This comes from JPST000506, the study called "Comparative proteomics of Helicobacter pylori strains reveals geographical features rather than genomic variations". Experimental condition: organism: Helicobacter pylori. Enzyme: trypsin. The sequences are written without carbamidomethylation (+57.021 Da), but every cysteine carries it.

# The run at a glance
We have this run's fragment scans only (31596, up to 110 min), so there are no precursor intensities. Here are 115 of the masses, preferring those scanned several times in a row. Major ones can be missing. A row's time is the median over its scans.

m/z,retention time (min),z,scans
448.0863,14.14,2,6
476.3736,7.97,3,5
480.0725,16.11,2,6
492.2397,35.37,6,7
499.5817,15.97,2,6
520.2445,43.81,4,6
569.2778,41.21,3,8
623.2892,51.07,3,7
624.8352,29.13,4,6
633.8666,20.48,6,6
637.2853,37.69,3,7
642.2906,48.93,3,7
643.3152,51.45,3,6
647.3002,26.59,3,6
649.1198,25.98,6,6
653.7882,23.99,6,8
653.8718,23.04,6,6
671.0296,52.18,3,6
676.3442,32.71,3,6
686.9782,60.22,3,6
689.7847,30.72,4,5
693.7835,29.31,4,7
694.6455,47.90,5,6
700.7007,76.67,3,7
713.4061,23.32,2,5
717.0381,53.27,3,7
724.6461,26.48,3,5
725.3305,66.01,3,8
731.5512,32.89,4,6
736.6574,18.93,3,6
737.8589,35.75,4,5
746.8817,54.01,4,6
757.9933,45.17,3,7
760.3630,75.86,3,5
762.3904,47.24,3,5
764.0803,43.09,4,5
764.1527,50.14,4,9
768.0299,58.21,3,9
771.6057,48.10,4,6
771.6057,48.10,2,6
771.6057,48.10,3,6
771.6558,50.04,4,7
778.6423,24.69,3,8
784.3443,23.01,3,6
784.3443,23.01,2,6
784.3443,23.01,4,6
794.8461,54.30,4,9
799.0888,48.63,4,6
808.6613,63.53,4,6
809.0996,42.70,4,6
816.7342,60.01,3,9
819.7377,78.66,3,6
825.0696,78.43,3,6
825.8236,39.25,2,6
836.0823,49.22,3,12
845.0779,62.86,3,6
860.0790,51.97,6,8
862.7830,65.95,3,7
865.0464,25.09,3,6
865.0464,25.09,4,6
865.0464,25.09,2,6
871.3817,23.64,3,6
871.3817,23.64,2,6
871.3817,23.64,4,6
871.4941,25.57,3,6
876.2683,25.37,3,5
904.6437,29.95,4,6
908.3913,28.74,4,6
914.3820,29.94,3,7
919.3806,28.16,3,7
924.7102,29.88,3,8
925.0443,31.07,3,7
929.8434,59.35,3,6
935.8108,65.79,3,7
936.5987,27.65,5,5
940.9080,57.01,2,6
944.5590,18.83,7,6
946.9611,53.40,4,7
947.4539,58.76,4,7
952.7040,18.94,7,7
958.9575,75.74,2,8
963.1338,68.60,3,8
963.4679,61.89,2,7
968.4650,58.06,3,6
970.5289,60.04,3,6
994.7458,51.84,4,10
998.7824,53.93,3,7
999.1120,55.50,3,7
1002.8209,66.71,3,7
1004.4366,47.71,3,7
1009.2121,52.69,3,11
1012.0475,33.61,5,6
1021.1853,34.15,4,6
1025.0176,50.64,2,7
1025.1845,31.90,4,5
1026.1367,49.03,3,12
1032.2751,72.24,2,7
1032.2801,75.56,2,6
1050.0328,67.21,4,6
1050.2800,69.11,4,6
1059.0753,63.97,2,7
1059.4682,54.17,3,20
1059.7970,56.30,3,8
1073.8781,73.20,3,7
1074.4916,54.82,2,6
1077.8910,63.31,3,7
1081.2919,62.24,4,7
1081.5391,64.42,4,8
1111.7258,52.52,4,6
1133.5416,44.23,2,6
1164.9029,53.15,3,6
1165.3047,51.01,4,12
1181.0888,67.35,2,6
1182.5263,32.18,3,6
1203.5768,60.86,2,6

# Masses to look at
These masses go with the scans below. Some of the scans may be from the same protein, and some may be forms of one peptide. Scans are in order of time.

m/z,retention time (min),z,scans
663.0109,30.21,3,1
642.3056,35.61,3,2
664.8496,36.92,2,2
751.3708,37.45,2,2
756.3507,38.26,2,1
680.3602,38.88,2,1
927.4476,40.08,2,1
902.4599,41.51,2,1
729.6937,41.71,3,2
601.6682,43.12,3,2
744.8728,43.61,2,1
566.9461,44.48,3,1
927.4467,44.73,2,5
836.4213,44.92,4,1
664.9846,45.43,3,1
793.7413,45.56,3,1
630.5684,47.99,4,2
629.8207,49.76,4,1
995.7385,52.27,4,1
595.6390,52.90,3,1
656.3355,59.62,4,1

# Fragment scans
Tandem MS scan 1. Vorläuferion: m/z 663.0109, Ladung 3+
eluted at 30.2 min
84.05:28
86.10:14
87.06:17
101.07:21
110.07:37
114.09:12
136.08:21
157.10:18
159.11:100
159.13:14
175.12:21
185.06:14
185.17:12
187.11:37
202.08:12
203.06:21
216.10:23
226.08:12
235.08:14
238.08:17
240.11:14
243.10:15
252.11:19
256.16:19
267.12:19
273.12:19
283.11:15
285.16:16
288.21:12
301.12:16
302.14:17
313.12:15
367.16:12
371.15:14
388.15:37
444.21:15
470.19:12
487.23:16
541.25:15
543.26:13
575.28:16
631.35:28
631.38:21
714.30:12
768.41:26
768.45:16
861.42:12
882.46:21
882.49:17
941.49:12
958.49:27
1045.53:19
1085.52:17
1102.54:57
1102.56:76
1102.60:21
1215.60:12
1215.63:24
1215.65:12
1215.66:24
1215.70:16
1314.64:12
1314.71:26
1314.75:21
Matches:
1) SVDSQGVVIGYNHNQTLR - almost certain, 99%
From: a variant or close relative of Heme oxygenase HugZ (hugZ, O25087)
Ion assignments:
175.12 y1 +R
288.21 y2 +L
631.35 y5 +NQT
768.41 y6 +H
882.46 y7 +N
1045.53 y8 +Y
1102.54 y9 +G
1215.63 y10 +I
1314.71 y11 +V
187.11 b2 +SV
302.14 b3 +D
1085.52 y9-NH3
543.26 y9-NH3++
941.49 y17-H2O++
371.15 b4-H2O
159.11 a2
273.12 int(SQG)
285.16 int(QGV)
388.15 int(DSQG)
84.05 Q-NH3 immonium
86.10 L/I immonium
87.06 N immonium
101.07 Q immonium
110.07 H immonium
136.08 Y immonium

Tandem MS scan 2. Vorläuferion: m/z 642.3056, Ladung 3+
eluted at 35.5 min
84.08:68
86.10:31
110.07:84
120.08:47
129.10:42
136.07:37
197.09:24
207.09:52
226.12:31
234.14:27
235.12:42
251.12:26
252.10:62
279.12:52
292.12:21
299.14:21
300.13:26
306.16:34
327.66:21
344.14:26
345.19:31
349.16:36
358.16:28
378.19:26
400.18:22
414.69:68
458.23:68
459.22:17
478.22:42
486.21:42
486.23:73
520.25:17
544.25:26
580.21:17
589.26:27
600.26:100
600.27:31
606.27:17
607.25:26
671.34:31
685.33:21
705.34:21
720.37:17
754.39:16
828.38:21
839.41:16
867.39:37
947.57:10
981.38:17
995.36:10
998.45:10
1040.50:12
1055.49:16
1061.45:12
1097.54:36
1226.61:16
Matches:
1) HNPHNVEVMFLEDESK - almost certain, 99%
From: a variant or close relative of Heme oxygenase HugZ (hugZ, O25087)
Ion assignments:
234.14 y2 +SK
478.22 y4 +DE
607.25 y5 +E
720.37 y6 +L
867.39 y7 +F
998.45 y8 +M
1097.54 y9 +V
1226.61 y10 +E
252.10 b2 +HN
349.16 b3 +P
486.23 b4 +H
600.26 b5 +N
828.38 b7 +VE
414.69 b7++
129.10 y1-H2O
345.19 y3-H2O
589.26 y5-H2O
292.12 b5-NH3++
1040.50 b9-H2O
110.07 a1
458.23 a4
235.12 int(PH)
251.12 int(MF-CO)
279.12 int(MF)
358.16 int(LED)
378.19 int(VMF)
86.10 L/I immonium

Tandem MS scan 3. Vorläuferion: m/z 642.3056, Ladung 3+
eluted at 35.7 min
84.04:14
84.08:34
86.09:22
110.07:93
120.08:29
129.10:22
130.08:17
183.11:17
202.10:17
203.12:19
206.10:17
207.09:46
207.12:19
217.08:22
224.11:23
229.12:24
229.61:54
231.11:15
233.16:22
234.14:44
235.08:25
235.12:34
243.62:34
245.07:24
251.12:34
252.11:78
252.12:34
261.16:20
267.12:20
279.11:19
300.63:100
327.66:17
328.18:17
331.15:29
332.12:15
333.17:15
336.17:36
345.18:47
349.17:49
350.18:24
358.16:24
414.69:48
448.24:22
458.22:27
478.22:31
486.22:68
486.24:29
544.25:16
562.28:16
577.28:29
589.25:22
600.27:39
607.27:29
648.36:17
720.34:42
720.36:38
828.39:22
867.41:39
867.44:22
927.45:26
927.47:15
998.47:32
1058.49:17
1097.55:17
Same precursor as scan 2 and at about the same time. Shared peaks include scan 2's b5, b7, b7++, y2, y4, y7, y8 and y9.
Matches:
1) HNPHNVEVMFLEDESK - almost certain, 99%
From: a variant or close relative of Heme oxygenase HugZ (hugZ, O25087)
Ion assignments:
234.14 y2 +SK
478.22 y4 +DE
607.27 y5 +E
720.34 y6 +L
867.41 y7 +F
998.47 y8 +M
1097.55 y9 +V
252.11 b2 +HN
349.17 b3 +P
486.22 b4 +H
243.62 b4++
600.27 b5 +N
300.63 b5++
350.18 b6++ +V
828.39 b7 +E
414.69 b7++
927.45 b8 +V
1058.49 b9 +M
345.18 y3-H2O
589.25 y5-H2O
235.08 b2-NH3
331.15 b3-H2O
224.11 a2
203.12 int(VM-CO)
229.12 int(VE)
231.11 int(VM)
332.12 int(DES)
358.16 int(LED)
448.24 int(PHNV)
577.28 int(PHNVE)
84.04 E-H2O immonium
84.08 K-NH3 immonium
86.09 L/I immonium
110.07 H immonium

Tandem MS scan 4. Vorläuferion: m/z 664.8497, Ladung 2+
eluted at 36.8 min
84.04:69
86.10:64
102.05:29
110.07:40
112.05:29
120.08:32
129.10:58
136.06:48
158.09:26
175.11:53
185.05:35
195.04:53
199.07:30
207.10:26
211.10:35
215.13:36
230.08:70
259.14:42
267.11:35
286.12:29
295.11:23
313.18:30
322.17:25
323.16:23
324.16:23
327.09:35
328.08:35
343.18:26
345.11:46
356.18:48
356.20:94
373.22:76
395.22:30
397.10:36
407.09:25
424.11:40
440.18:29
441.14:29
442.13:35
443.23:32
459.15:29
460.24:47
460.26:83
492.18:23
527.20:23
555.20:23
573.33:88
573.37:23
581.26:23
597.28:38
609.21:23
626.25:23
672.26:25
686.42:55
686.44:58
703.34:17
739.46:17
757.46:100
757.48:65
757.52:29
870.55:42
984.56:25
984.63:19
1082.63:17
Matches:
1) DNDNLALISPTR - almost certain, 99%
From: a variant or close relative of Methionine--tRNA ligase (metG, P56127)
Ion assignments:
175.11 y1 +R
373.22 y3 +PT
460.26 y4 +S
573.33 y5 +I
686.42 y6 +L
757.46 y7 +A
870.55 y8 +L
984.56 y9 +N
230.08 b2 +DN
345.11 b3 +D
459.15 b4 +N
158.09 y1-NH3
259.14 y2-NH3
356.20 y3-NH3
443.23 y4-NH3
739.46 y7-H2O
327.09 b3-H2O
328.08 b3-NH3
441.14 b4-H2O
442.13 b4-NH3
555.20 b5-NH3
626.25 b6-NH3
86.10 L/I immonium

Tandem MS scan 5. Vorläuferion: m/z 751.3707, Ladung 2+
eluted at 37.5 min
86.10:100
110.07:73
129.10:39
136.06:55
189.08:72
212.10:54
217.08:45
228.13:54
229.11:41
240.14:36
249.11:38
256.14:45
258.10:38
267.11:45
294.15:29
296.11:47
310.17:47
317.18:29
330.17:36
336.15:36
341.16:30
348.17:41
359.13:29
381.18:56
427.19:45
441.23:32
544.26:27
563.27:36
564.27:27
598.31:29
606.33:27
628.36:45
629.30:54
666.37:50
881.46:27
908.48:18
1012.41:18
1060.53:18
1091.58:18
Matches:
1) DTLNLNTTTFSM[Oxidation]K - highly likely, 90%
From: Isoleucine--tRNA ligase (ileS, P56456)
Ion assignments:
294.15 y2 +M[Oxidation]K
381.18 y3 +S
629.30 y5 +TF
217.08 b2 +DT
330.17 b3 +L
129.10 y1-H2O
317.18 y3-CH4SO
427.19 b4-NH3
86.10 L/I immonium

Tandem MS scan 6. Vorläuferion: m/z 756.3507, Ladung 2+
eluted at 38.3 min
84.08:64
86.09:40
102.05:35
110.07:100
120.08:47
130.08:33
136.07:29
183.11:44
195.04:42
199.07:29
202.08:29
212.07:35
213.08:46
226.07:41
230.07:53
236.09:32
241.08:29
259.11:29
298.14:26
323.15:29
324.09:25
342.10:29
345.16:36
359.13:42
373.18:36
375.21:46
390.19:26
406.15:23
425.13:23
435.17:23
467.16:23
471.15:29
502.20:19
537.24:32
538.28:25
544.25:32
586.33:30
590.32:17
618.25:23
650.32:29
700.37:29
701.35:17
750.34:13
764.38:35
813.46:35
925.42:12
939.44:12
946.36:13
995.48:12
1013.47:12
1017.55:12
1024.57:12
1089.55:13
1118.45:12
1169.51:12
Matches:
1) DNEEFLNLM[Oxidation]NEK - almost certain, 99%
From: Transcription termination factor Rho (rho, P56466)
Ion assignments:
390.19 y3 +NEK
537.24 y4 +M[Oxidation]
650.32 y5 +L
764.38 y6 +N
230.07 b2 +DN
359.13 b3 +E
130.08 y1-NH3
373.18 y3-NH3
586.33 y5-CH4SO
700.37 y6-CH4SO
813.46 y7-CH4SO
212.07 b2-H2O
342.10 b3-NH3
471.15 b4-NH3
202.08 a2
375.21 int(FLN)
84.08 K-NH3 immonium
86.09 L/I immonium

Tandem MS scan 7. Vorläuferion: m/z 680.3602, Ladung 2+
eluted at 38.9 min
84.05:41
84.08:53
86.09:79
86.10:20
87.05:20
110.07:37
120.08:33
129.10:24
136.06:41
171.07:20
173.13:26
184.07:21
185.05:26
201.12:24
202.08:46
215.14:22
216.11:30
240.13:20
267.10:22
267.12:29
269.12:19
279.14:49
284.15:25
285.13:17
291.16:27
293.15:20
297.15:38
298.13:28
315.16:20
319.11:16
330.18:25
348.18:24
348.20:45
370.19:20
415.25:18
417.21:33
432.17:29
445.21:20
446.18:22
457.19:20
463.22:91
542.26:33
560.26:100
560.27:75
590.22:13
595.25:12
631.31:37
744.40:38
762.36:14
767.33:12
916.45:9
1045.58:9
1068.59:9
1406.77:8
Matches:
1) NSITSILAPN[Deamidated]GSGK - almost certain, 98%
From: Probable iron chelatin transport ATP-binding protein HP_0888 (HP_0888, O05732) (or a close relative)
Ion assignments:
291.16 y3 +SGK
348.18 y4 +G
463.22 y5 +N[Deamidated]
560.27 y6 +P
631.31 y7 +A
744.40 y8 +L
1045.58 y11 +TSI
202.08 b2 +NS
315.16 b3 +I
330.18 y4-H2O
445.21 y5-H2O
446.18 y5-NH3
542.26 y6-H2O
184.07 b2-H2O
185.05 b2-NH3
297.15 b3-H2O
87.05 a1
173.13 int(SI-CO)
201.12 int(SI)
215.14 int(IT)
84.08 K-NH3 immonium
86.09 L/I immonium

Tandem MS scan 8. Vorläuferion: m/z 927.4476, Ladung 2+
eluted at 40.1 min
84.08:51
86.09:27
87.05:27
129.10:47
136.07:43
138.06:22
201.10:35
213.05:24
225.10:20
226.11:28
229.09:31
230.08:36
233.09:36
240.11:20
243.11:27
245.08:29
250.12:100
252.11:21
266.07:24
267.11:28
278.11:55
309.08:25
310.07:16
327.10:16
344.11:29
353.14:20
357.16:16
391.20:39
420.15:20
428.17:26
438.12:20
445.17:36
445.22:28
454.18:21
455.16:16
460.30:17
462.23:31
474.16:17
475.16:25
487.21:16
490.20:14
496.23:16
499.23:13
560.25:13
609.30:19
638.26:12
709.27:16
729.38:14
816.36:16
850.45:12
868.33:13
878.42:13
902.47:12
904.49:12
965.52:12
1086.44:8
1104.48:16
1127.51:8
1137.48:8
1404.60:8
Matches:
1) NYIAFKLDEEAAQNNN - highly likely, 90%
From: Sec translocon accessory complex subunit YajC (yajC, A0A7K1NZJ0)
Ion assignments:
560.25 y5
278.11 b2 +NY
391.20 b3 +I
462.23 b4 +A
609.30 b5 +F
850.45 b7 +KL
965.52 b8 +D
229.09 y2-H2O
230.08 y2-NH3
344.11 y3-NH3
445.22 b4-NH3
87.05 a1
250.12 a2
86.09 L/I immonium
136.07 Y immonium

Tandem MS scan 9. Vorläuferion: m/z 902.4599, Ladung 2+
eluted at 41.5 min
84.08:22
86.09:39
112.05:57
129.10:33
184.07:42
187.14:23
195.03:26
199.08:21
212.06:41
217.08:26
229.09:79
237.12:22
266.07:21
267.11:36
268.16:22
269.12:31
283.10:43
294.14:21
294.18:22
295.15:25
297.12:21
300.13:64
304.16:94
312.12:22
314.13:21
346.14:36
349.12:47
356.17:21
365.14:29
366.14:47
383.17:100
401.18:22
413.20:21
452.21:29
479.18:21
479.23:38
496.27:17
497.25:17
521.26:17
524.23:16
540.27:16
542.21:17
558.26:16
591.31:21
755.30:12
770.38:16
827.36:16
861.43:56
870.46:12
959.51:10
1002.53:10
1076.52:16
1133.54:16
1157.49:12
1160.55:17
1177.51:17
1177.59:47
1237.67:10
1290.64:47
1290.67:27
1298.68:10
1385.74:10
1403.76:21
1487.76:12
Matches:
1) NNATILTNTPTLMDER - almost certain, 99%
From: a variant or close relative of NADH-quinone oxidoreductase subunit G (F7209_05235, A0ABD6HSG3)
Ion assignments:
304.16 y2 +ER
861.43 y7
1076.52 y9 +NT
1177.51 y10 +T
1290.64 y11 +L
1403.76 y12 +I
229.09 b2 +NN
300.13 b3 +A
401.18 b4 +T
1385.74 b13
1160.55 y10-NH3
1487.76 y13-NH3
212.06 b2-NH3
283.10 b3-NH3
383.17 b4-H2O
496.27 b5-H2O
497.25 b5-NH3
1237.67 b12-NH3
558.26 int(PTLMD)
86.09 L/I immonium

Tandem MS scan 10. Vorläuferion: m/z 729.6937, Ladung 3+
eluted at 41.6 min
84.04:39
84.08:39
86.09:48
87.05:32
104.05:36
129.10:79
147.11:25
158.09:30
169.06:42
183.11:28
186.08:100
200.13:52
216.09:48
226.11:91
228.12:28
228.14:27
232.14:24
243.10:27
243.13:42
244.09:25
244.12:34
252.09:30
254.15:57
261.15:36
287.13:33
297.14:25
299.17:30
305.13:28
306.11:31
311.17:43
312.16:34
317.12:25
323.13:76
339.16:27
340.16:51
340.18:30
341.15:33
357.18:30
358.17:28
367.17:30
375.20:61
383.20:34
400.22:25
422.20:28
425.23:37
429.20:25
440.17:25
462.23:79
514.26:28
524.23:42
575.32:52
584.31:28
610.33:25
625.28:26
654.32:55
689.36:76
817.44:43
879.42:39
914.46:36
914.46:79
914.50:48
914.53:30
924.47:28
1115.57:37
Matches:
1) ANLENLTNAMSNPQNLSNNK - about even, 50%
2) ANIENLTNAMSNPQNLSNNK - about even, 50%
From: Sodium:calcium antiporter (BB468_04475, A0AB36S3F7)
Ion assignments for the first candidate:
147.11 y1 +K
261.15 y2 +N
375.20 y3 +N
462.23 y4 +S
575.32 y5 +L
689.36 y6 +N
817.44 y7 +Q
914.46 y8 +P
1115.57 y10 +SN
186.08 b2 +AN
299.17 b3 +L
129.10 y1-H2O
244.12 y2-NH3
358.17 y3-NH3
400.22 y7-H2O++
169.06 b2-NH3
524.23 b5-H2O
924.47 b9-NH3
158.09 a2
287.13 int(TNA)
339.16 int(NLE-H2O)
340.16 int(NPQ)
357.18 int(NLE)
654.32 int(PQNLSN)
84.04 E-H2O immonium
86.09 L/I immonium
104.05 M immonium

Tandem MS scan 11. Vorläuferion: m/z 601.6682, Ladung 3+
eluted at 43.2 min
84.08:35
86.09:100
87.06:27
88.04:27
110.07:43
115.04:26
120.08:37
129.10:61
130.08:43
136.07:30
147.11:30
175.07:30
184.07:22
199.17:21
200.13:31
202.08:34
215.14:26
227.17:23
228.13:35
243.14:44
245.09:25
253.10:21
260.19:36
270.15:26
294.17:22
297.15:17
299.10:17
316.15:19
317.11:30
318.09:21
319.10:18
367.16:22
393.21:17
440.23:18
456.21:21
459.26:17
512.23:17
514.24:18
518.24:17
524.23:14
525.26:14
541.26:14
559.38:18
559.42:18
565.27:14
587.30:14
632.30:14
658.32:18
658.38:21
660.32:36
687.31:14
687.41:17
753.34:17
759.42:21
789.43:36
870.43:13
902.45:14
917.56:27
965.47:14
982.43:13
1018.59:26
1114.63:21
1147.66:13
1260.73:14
Matches:
1) DSNIILETKDDSLVIK - almost certain, 99%
From: a variant or close relative of Beta sliding clamp (dnaN, O25242)
Ion assignments:
147.11 y1 +K
260.19 y2 +I
559.38 y5 +SLV
789.43 y7 +DD
917.56 y8 +K
459.26 y8++
1018.59 y9 +T
1147.66 y10 +E
1260.73 y11 +L
687.41 y12++ +I
317.11 b3 +DSN
565.27 b10++
299.10 b3-H2O
525.26 b5-H2O
88.04 a1
175.07 a2
316.15 int(DSL)
318.09 int(DDS)

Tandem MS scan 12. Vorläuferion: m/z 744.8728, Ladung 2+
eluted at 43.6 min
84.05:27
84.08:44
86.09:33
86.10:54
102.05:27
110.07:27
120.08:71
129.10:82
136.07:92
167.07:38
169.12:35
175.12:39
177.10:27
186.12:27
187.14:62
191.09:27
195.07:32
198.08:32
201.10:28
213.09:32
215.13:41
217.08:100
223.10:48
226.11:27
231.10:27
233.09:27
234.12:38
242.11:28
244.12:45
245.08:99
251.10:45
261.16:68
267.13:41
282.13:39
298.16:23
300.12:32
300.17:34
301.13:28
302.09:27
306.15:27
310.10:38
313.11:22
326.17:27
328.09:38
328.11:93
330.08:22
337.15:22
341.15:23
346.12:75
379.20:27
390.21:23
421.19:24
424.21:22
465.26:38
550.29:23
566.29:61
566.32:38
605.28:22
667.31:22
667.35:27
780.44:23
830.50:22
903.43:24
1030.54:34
Matches:
1) DETISYITTGFNK - almost certain, 99%
From: Sodium:calcium antiporter (BB468_04475, A0AB36S3F7)
Ion assignments:
261.16 y2 +NK
465.26 y4 +GF
566.29 y5 +T
667.35 y6 +T
780.44 y7 +I
1030.54 y9 +SY
245.08 b2 +DE
346.12 b3 +T
244.12 y2-NH3
390.21 y3-H2O
328.11 b3-H2O
217.08 a2
306.15 int(TGF)
84.05 E-H2O immonium
86.10 L/I immonium
102.05 E immonium

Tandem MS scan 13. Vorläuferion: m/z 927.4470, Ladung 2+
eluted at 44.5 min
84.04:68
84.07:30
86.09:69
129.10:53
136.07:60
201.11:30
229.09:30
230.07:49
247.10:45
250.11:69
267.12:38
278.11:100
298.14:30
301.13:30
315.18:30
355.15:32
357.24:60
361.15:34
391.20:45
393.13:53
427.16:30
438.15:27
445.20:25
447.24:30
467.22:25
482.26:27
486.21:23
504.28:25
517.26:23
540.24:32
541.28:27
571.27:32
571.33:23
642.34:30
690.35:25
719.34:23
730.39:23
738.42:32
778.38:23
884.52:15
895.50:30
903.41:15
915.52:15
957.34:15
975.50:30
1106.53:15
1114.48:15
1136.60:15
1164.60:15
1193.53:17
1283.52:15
Matches:
1) NYIAFKLDEEAAQNNN - highly likely, 90%
From: Sec translocon accessory complex subunit YajC (yajC, A0A7K1NZJ0)
Ion assignments:
247.10 y2 +NN
361.15 y3 +N
278.11 b2 +NY
391.20 b3 +I
229.09 y2-H2O
230.07 y2-NH3
445.20 b4-NH3
250.11 a2
504.28 int(FKLD)
84.04 E-H2O immonium

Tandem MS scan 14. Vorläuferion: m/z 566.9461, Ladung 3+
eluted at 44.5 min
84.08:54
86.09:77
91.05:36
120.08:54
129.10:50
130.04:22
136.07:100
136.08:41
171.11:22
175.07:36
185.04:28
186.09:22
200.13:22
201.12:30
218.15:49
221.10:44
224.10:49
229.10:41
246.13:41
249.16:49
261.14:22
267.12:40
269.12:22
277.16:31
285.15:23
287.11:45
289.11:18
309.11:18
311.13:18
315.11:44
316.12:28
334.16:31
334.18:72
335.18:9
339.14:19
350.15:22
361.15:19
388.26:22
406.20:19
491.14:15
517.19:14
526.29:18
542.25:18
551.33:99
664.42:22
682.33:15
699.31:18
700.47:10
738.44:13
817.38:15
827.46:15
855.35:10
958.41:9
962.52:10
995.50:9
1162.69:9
Matches:
1) DSPGCINAGYIYGIAK - highly likely, 90%
From: Beta-lactamase (hcpA, A5JG55)
Ion assignments:
218.15 y2 +AK
388.26 y4 +GI
551.33 y5 +Y
664.42 y6 +I
827.46 y7 +Y
517.19 b5
201.12 y2-NH3
339.14 b4-H2O
855.35 b9-NH3
175.07 a2
315.11 int(PGC)
334.18 int(GYI)
542.25 int(PGCIN)
84.08 K-NH3 immonium
86.09 L/I immonium
136.08 Y immonium

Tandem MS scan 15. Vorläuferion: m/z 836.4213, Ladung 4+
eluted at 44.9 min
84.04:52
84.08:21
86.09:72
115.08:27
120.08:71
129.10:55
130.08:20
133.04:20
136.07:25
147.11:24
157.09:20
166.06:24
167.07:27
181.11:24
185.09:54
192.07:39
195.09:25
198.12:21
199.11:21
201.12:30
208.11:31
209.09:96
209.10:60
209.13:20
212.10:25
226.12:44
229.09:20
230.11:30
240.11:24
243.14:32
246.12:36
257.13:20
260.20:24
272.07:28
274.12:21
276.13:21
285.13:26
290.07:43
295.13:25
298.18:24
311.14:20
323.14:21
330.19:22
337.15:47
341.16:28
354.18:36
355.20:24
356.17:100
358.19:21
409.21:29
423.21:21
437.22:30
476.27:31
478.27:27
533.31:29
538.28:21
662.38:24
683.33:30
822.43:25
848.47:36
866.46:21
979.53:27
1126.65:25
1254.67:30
Matches:
1) AHFKPTPSIFQPQQTIDINNNECECLLK - highly likely, 90%
From: Chorismate synthase (aroC, A0AAE7PNF7)
Ion assignments:
260.20 y2 +LK
533.31 y4 +CL
662.38 y5 +E
209.10 b2 +AH
356.17 b3 +F
866.46 b8
979.53 b9 +I
1126.65 b10 +F
1254.67 b11 +Q
129.10 y1-H2O
130.08 y1-NH3
848.47 b8-H2O
181.11 a2
298.18 int(PSI)
354.18 int(QPQ)
84.08 K-NH3 immonium

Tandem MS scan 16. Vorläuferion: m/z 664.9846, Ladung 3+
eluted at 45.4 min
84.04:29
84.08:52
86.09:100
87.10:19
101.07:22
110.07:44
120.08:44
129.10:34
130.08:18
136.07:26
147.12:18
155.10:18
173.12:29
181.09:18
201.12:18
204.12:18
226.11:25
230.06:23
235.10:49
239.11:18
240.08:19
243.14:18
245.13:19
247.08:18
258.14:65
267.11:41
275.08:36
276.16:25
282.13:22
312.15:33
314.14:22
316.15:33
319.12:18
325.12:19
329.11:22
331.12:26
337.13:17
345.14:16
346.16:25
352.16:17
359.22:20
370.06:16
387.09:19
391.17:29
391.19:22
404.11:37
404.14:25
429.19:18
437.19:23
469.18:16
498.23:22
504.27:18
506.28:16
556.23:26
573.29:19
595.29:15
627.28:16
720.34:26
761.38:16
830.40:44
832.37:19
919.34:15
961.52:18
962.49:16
Matches:
1) CNEPSSPFLIQESLDEK - almost certain, 99%
From: Beta sliding clamp (dnaN, O25242)
Ion assignments:
147.12 y1 +K
276.16 y2 +E
391.19 y3 +D
504.27 y4 +L
720.34 y6 +ES
961.52 y8 +IQ
275.08 b2 +CN
404.11 b3 +E
919.34 b8
129.10 y1-H2O
130.08 y1-NH3
258.14 y2-H2O
573.29 y5-H2O
352.16 y6-NH3++
830.40 y7-H2O
387.09 b3-NH3
247.08 a2
316.15 int(SLD)
345.14 int(QES)
84.04 E-H2O immonium
84.08 K-NH3 immonium

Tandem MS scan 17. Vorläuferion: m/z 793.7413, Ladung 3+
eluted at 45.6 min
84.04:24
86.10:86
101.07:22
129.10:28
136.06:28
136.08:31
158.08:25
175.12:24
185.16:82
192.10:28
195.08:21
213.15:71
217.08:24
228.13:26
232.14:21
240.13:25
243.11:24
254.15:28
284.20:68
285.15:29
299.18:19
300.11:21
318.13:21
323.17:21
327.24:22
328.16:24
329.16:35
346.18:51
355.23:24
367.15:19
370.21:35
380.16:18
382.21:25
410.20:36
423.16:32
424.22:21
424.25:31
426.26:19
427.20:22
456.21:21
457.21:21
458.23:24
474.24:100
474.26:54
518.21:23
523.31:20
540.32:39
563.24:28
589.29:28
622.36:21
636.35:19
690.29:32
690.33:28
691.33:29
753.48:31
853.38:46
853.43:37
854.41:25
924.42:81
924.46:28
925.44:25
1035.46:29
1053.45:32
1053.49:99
Matches:
1) LVAAINAVTSETGVEAYTDQNGR - almost certain, 99%
From: a variant or close relative of Flagellin A (flaA, P0A0S1)
Ion assignments:
175.12 y1 +R
232.14 y2 +G
346.18 y3 +N
474.24 y4 +Q
589.29 y5 +D
690.33 y6 +T
853.38 y7 +Y
427.20 y7++
924.42 y8 +A
1053.45 y9 +E
213.15 b2 +LV
284.20 b3 +A
355.23 b4 +A
329.16 y3-NH3
457.21 y4-NH3
1035.46 y9-H2O
518.21 y9-H2O++
636.35 b7-NH3
185.16 a2
327.24 a4
228.13 int(IN)
243.11 int(QN)
285.15 int(NAV)
300.11 int(TSE-H2O)
318.13 int(TSE)
370.21 int(AAIN)
84.04 E-H2O immonium
86.10 L/I immonium
101.07 Q immonium
925.44 y8 isotope

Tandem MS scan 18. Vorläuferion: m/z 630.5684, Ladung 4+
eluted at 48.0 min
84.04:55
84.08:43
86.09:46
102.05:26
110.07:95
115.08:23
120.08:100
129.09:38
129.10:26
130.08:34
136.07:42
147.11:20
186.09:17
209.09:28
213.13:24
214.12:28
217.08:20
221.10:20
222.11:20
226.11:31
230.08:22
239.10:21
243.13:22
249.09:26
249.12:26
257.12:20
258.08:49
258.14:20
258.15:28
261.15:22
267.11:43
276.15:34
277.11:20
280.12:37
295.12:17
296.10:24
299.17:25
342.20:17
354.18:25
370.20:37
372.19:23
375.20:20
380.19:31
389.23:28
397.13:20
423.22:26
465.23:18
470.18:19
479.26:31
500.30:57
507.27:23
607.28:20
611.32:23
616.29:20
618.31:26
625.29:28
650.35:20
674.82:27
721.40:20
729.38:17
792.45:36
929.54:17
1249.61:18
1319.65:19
Matches:
1) RTNKPCFESEVLEHAANLFEK - almost certain, 99%
From: a variant or close relative of Isoleucine--tRNA ligase (ileS, P56456)
Ion assignments:
147.11 y1 +K
276.15 y2 +E
423.22 y3 +F
650.35 y5 +NL
721.40 y6 +A
792.45 y7 +A
465.23 y8++ +H
258.15 b2 +RT
372.19 b3 +N
500.30 b4 +K
299.17 b5++ +P
625.29 b10++
674.82 b11++ +V
129.10 y1-H2O
354.18 b3-H2O
616.29 b10-H2O++
257.12 int(AAN)
342.20 int(EVL)
370.20 int(AANL)
375.20 int(NLF)
380.19 int(LEH)
479.26 int(VLEH)

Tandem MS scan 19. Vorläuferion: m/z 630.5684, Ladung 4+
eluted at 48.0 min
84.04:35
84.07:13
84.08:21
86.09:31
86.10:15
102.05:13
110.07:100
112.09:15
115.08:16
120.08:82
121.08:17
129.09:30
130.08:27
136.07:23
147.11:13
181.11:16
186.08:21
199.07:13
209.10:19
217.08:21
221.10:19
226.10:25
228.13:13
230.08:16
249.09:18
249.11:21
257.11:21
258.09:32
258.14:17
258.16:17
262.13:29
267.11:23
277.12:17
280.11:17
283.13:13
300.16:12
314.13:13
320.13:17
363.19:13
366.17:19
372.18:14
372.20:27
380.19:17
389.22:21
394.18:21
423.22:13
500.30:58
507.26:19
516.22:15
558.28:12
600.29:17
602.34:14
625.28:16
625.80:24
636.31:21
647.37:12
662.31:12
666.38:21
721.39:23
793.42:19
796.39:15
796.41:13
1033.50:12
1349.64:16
Same precursor as scan 18 and at about the same time. Shared peaks include scan 18's b2, b4, b10++, y3 and y6.
Matches:
1) RTNKPCFESEVLEHAANLFEK - highly likely, 90%
From: a variant or close relative of Isoleucine--tRNA ligase (ileS, P56456)
Ion assignments:
423.22 y3 +FEK
721.39 y6 +ANL
258.16 b2 +RT
372.20 b3 +N
500.30 b4 +K
1033.50 b8
625.28 b10++ +SE
600.29 b15+++
130.08 y1-NH3
258.14 y2-H2O
84.04 E-H2O immonium
84.08 K-NH3 immonium
102.05 E immonium
112.09 R-NH3 immonium

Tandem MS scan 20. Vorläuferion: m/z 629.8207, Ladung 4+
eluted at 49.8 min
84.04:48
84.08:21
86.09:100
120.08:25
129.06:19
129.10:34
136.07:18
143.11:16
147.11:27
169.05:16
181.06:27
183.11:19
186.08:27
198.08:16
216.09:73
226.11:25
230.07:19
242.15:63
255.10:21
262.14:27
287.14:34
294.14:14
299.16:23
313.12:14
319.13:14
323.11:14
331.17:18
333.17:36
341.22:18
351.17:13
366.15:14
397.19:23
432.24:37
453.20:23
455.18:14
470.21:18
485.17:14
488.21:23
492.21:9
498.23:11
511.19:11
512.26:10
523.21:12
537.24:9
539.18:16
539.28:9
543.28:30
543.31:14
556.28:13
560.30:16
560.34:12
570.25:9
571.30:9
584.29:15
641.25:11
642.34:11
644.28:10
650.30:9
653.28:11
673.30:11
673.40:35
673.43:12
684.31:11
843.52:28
Matches:
1) SQANSLGQAIANTNDGMGIIQVADK - highly likely, 90%
From: a variant or close relative of Flagellin A (flaA, P0A0S1)
Ion assignments:
262.14 y2 +DK
333.17 y3 +A
432.24 y4 +V
560.30 y5 +Q
673.40 y6 +I
216.09 b2 +SQ
287.14 b3 +A
488.21 b5 +NS
543.28 y5-NH3
198.08 b2-H2O
470.21 b5-H2O
341.22 int(IQV)
84.04 Q-NH3 immonium
84.08 K-NH3 immonium

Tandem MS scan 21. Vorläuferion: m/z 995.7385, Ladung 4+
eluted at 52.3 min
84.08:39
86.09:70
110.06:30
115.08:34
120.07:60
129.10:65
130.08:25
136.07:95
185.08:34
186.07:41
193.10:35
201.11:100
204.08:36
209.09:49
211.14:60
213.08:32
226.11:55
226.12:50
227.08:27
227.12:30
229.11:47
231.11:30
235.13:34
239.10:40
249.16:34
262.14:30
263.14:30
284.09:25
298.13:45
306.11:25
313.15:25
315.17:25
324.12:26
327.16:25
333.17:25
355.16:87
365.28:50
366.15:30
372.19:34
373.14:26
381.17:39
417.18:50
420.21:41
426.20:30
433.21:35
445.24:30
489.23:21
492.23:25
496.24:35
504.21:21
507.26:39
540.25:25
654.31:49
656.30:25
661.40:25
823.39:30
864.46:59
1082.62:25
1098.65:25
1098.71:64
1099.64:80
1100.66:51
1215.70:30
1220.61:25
Matches:
1) HTEKPFENEYYNKEEEGIYVDITTGEPLFSSADK - highly likely, 90%
From: Peptide methionine sulfoxide reductase MsrA/MsrB (msrAB, O25011)
Ion assignments:
262.14 y2 +DK
333.17 y3 +A
420.21 y4 +S
507.26 y5 +S
654.31 y6 +F
864.46 y8 +PL
239.10 b2 +HT
496.24 b4 +EK
492.23 b8++
315.17 y3-H2O
489.23 y5-H2O
426.20 b7-H2O++

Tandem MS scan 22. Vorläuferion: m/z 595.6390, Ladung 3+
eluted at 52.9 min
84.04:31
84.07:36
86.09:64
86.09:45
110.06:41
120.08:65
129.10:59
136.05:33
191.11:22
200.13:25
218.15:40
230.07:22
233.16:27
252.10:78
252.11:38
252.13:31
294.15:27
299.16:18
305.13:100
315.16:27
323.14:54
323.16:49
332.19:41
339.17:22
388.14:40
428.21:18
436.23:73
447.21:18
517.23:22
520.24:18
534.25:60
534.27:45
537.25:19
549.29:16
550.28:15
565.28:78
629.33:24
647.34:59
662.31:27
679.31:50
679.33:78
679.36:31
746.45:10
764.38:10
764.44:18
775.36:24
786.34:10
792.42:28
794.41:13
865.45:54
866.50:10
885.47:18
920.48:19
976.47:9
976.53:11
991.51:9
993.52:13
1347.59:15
Matches:
1) HNALENLQAFISDNAK - almost certain, 99%
From: Dihydroorotase (pyrC, P56465)
Ion assignments:
218.15 y2 +AK
332.19 y3 +N
447.21 y4 +D
534.25 y5 +S
647.34 y6 +I
794.41 y7 +F
865.45 y8 +A
993.52 y9 +Q
252.11 b2 +HN
323.14 b3 +A
436.23 b4 +L
565.28 b5 +E
679.31 b6 +N
792.42 b7 +L
920.48 b8 +Q
991.51 b9 +A
315.16 y3-NH3
517.23 y5-NH3
629.33 y6-H2O
976.47 y9-NH3
305.13 b3-H2O
662.31 b6-NH3
775.36 b7-NH3
388.14 int(SDNA)
428.21 int(NALE)

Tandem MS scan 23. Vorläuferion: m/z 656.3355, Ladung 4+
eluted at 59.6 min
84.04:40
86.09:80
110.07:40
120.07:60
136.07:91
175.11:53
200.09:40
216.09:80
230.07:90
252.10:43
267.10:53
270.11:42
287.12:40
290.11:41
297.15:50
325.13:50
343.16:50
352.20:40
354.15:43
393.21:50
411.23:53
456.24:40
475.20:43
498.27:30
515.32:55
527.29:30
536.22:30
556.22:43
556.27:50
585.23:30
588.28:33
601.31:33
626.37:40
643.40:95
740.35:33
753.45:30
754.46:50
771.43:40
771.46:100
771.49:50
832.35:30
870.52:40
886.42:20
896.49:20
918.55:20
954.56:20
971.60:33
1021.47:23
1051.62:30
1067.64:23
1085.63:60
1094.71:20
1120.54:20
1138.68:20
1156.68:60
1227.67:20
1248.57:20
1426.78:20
Matches:
1) NN[Deamidated]ILAQSGSYAMSQANTVQQNILR - about even, 60%
2) N[Deamidated]NILAQSGSYAMSQANTVQQNILR - less likely, 35%
From: Flagellin A (flaA, P0A0S1)
Ion assignments for the first candidate:
515.32 y4
643.40 y5 +Q
771.46 y6 +Q
870.52 y7 +V
971.60 y8 +T
1085.63 y9 +N
1156.68 y10 +A
230.07 b2 +NN[Deamidated]
343.16 b3 +I
456.24 b4 +L
527.29 b5 +A
886.42 b9
1120.54 b11 +YA
626.37 y5-NH3
754.46 y6-NH3
954.56 y8-NH3
1067.64 y9-H2O
1138.68 y10-H2O

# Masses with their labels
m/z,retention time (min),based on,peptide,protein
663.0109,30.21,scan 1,SVDSQGVVIGYNHNQTLR,a variant or close relative of hugZ
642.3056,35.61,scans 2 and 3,HNPHNVEVMFLEDESK,a variant or close relative of hugZ
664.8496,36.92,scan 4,DNDNLALISPTR,a variant or close relative of metG
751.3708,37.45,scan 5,DTLNLNTTTFSM[Oxidation]K,ileS
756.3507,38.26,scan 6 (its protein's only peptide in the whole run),DNEEFLNLM[Oxidation]NEK,rho (rests on one peptide)
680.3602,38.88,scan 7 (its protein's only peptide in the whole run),NSITSILAPN[Deamidated]GSGK,HP_0888 (or a close relative) (rests on one peptide)
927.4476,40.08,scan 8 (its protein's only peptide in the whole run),NYIAFKLDEEAAQNNN,yajC (rests on one peptide)
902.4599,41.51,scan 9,NNATILTNTPTLMDER,a variant or close relative of NADH-quinone oxidoreductase subunit G (A0ABD6HSG3)
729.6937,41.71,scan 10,ANLENLTNAMSNPQNLSNNK (I or L uncertain),Sodium:calcium antiporter (A0AB36S3F7)
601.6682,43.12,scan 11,DSNIILETKDDSLVIK,a variant or close relative of dnaN
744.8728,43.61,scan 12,DETISYITTGFNK,Sodium:calcium antiporter (A0AB36S3F7)
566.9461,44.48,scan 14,DSPGCINAGYIYGIAK,hcpA
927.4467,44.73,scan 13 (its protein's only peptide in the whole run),NYIAFKLDEEAAQNNN,yajC (rests on one peptide)
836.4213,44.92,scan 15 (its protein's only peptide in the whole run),AHFKPTPSIFQPQQTIDINNNECECLLK,aroC (rests on one peptide)
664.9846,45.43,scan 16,CNEPSSPFLIQESLDEK,dnaN
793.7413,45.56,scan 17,LVAAINAVTSETGVEAYTDQNGR,a variant or close relative of flaA
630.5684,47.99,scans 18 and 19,RTNKPCFESEVLEHAANLFEK,a variant or close relative of ileS
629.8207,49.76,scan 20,SQANSLGQAIANTNDGMGIIQVADK,a variant or close relative of flaA
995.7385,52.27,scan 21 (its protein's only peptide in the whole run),HTEKPFENEYYNKEEEGIYVDITTGEPLFSSADK,msrAB (rests on one peptide)
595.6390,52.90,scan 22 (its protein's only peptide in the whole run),HNALENLQAFISDNAK,pyrC (rests on one peptide)
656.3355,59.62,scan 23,NN[Deamidated]ILAQSGSYAMSQANTVQQNILR (site uncertain),flaA

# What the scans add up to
- Scans 1, 2 and 3: 2 peptides of Heme oxygenase HugZ (hugZ, O25087) or of its close relatives.
- Scans 5, 18 and 19: 2 peptides of Isoleucine--tRNA ligase (ileS, P56456) or of its close relatives.
- Scans 10 and 12: 2 peptides of Sodium:calcium antiporter (BB468_04475, A0AB36S3F7). These scans cover residues 72-84 and 178-197 of its 522 residues.
- Scans 11 and 16: 2 peptides of Beta sliding clamp (dnaN, O25242) or of its close relatives.
- Scans 17, 20 and 23: 3 peptides of Flagellin A (flaA, P0A0S1) or of its close relatives.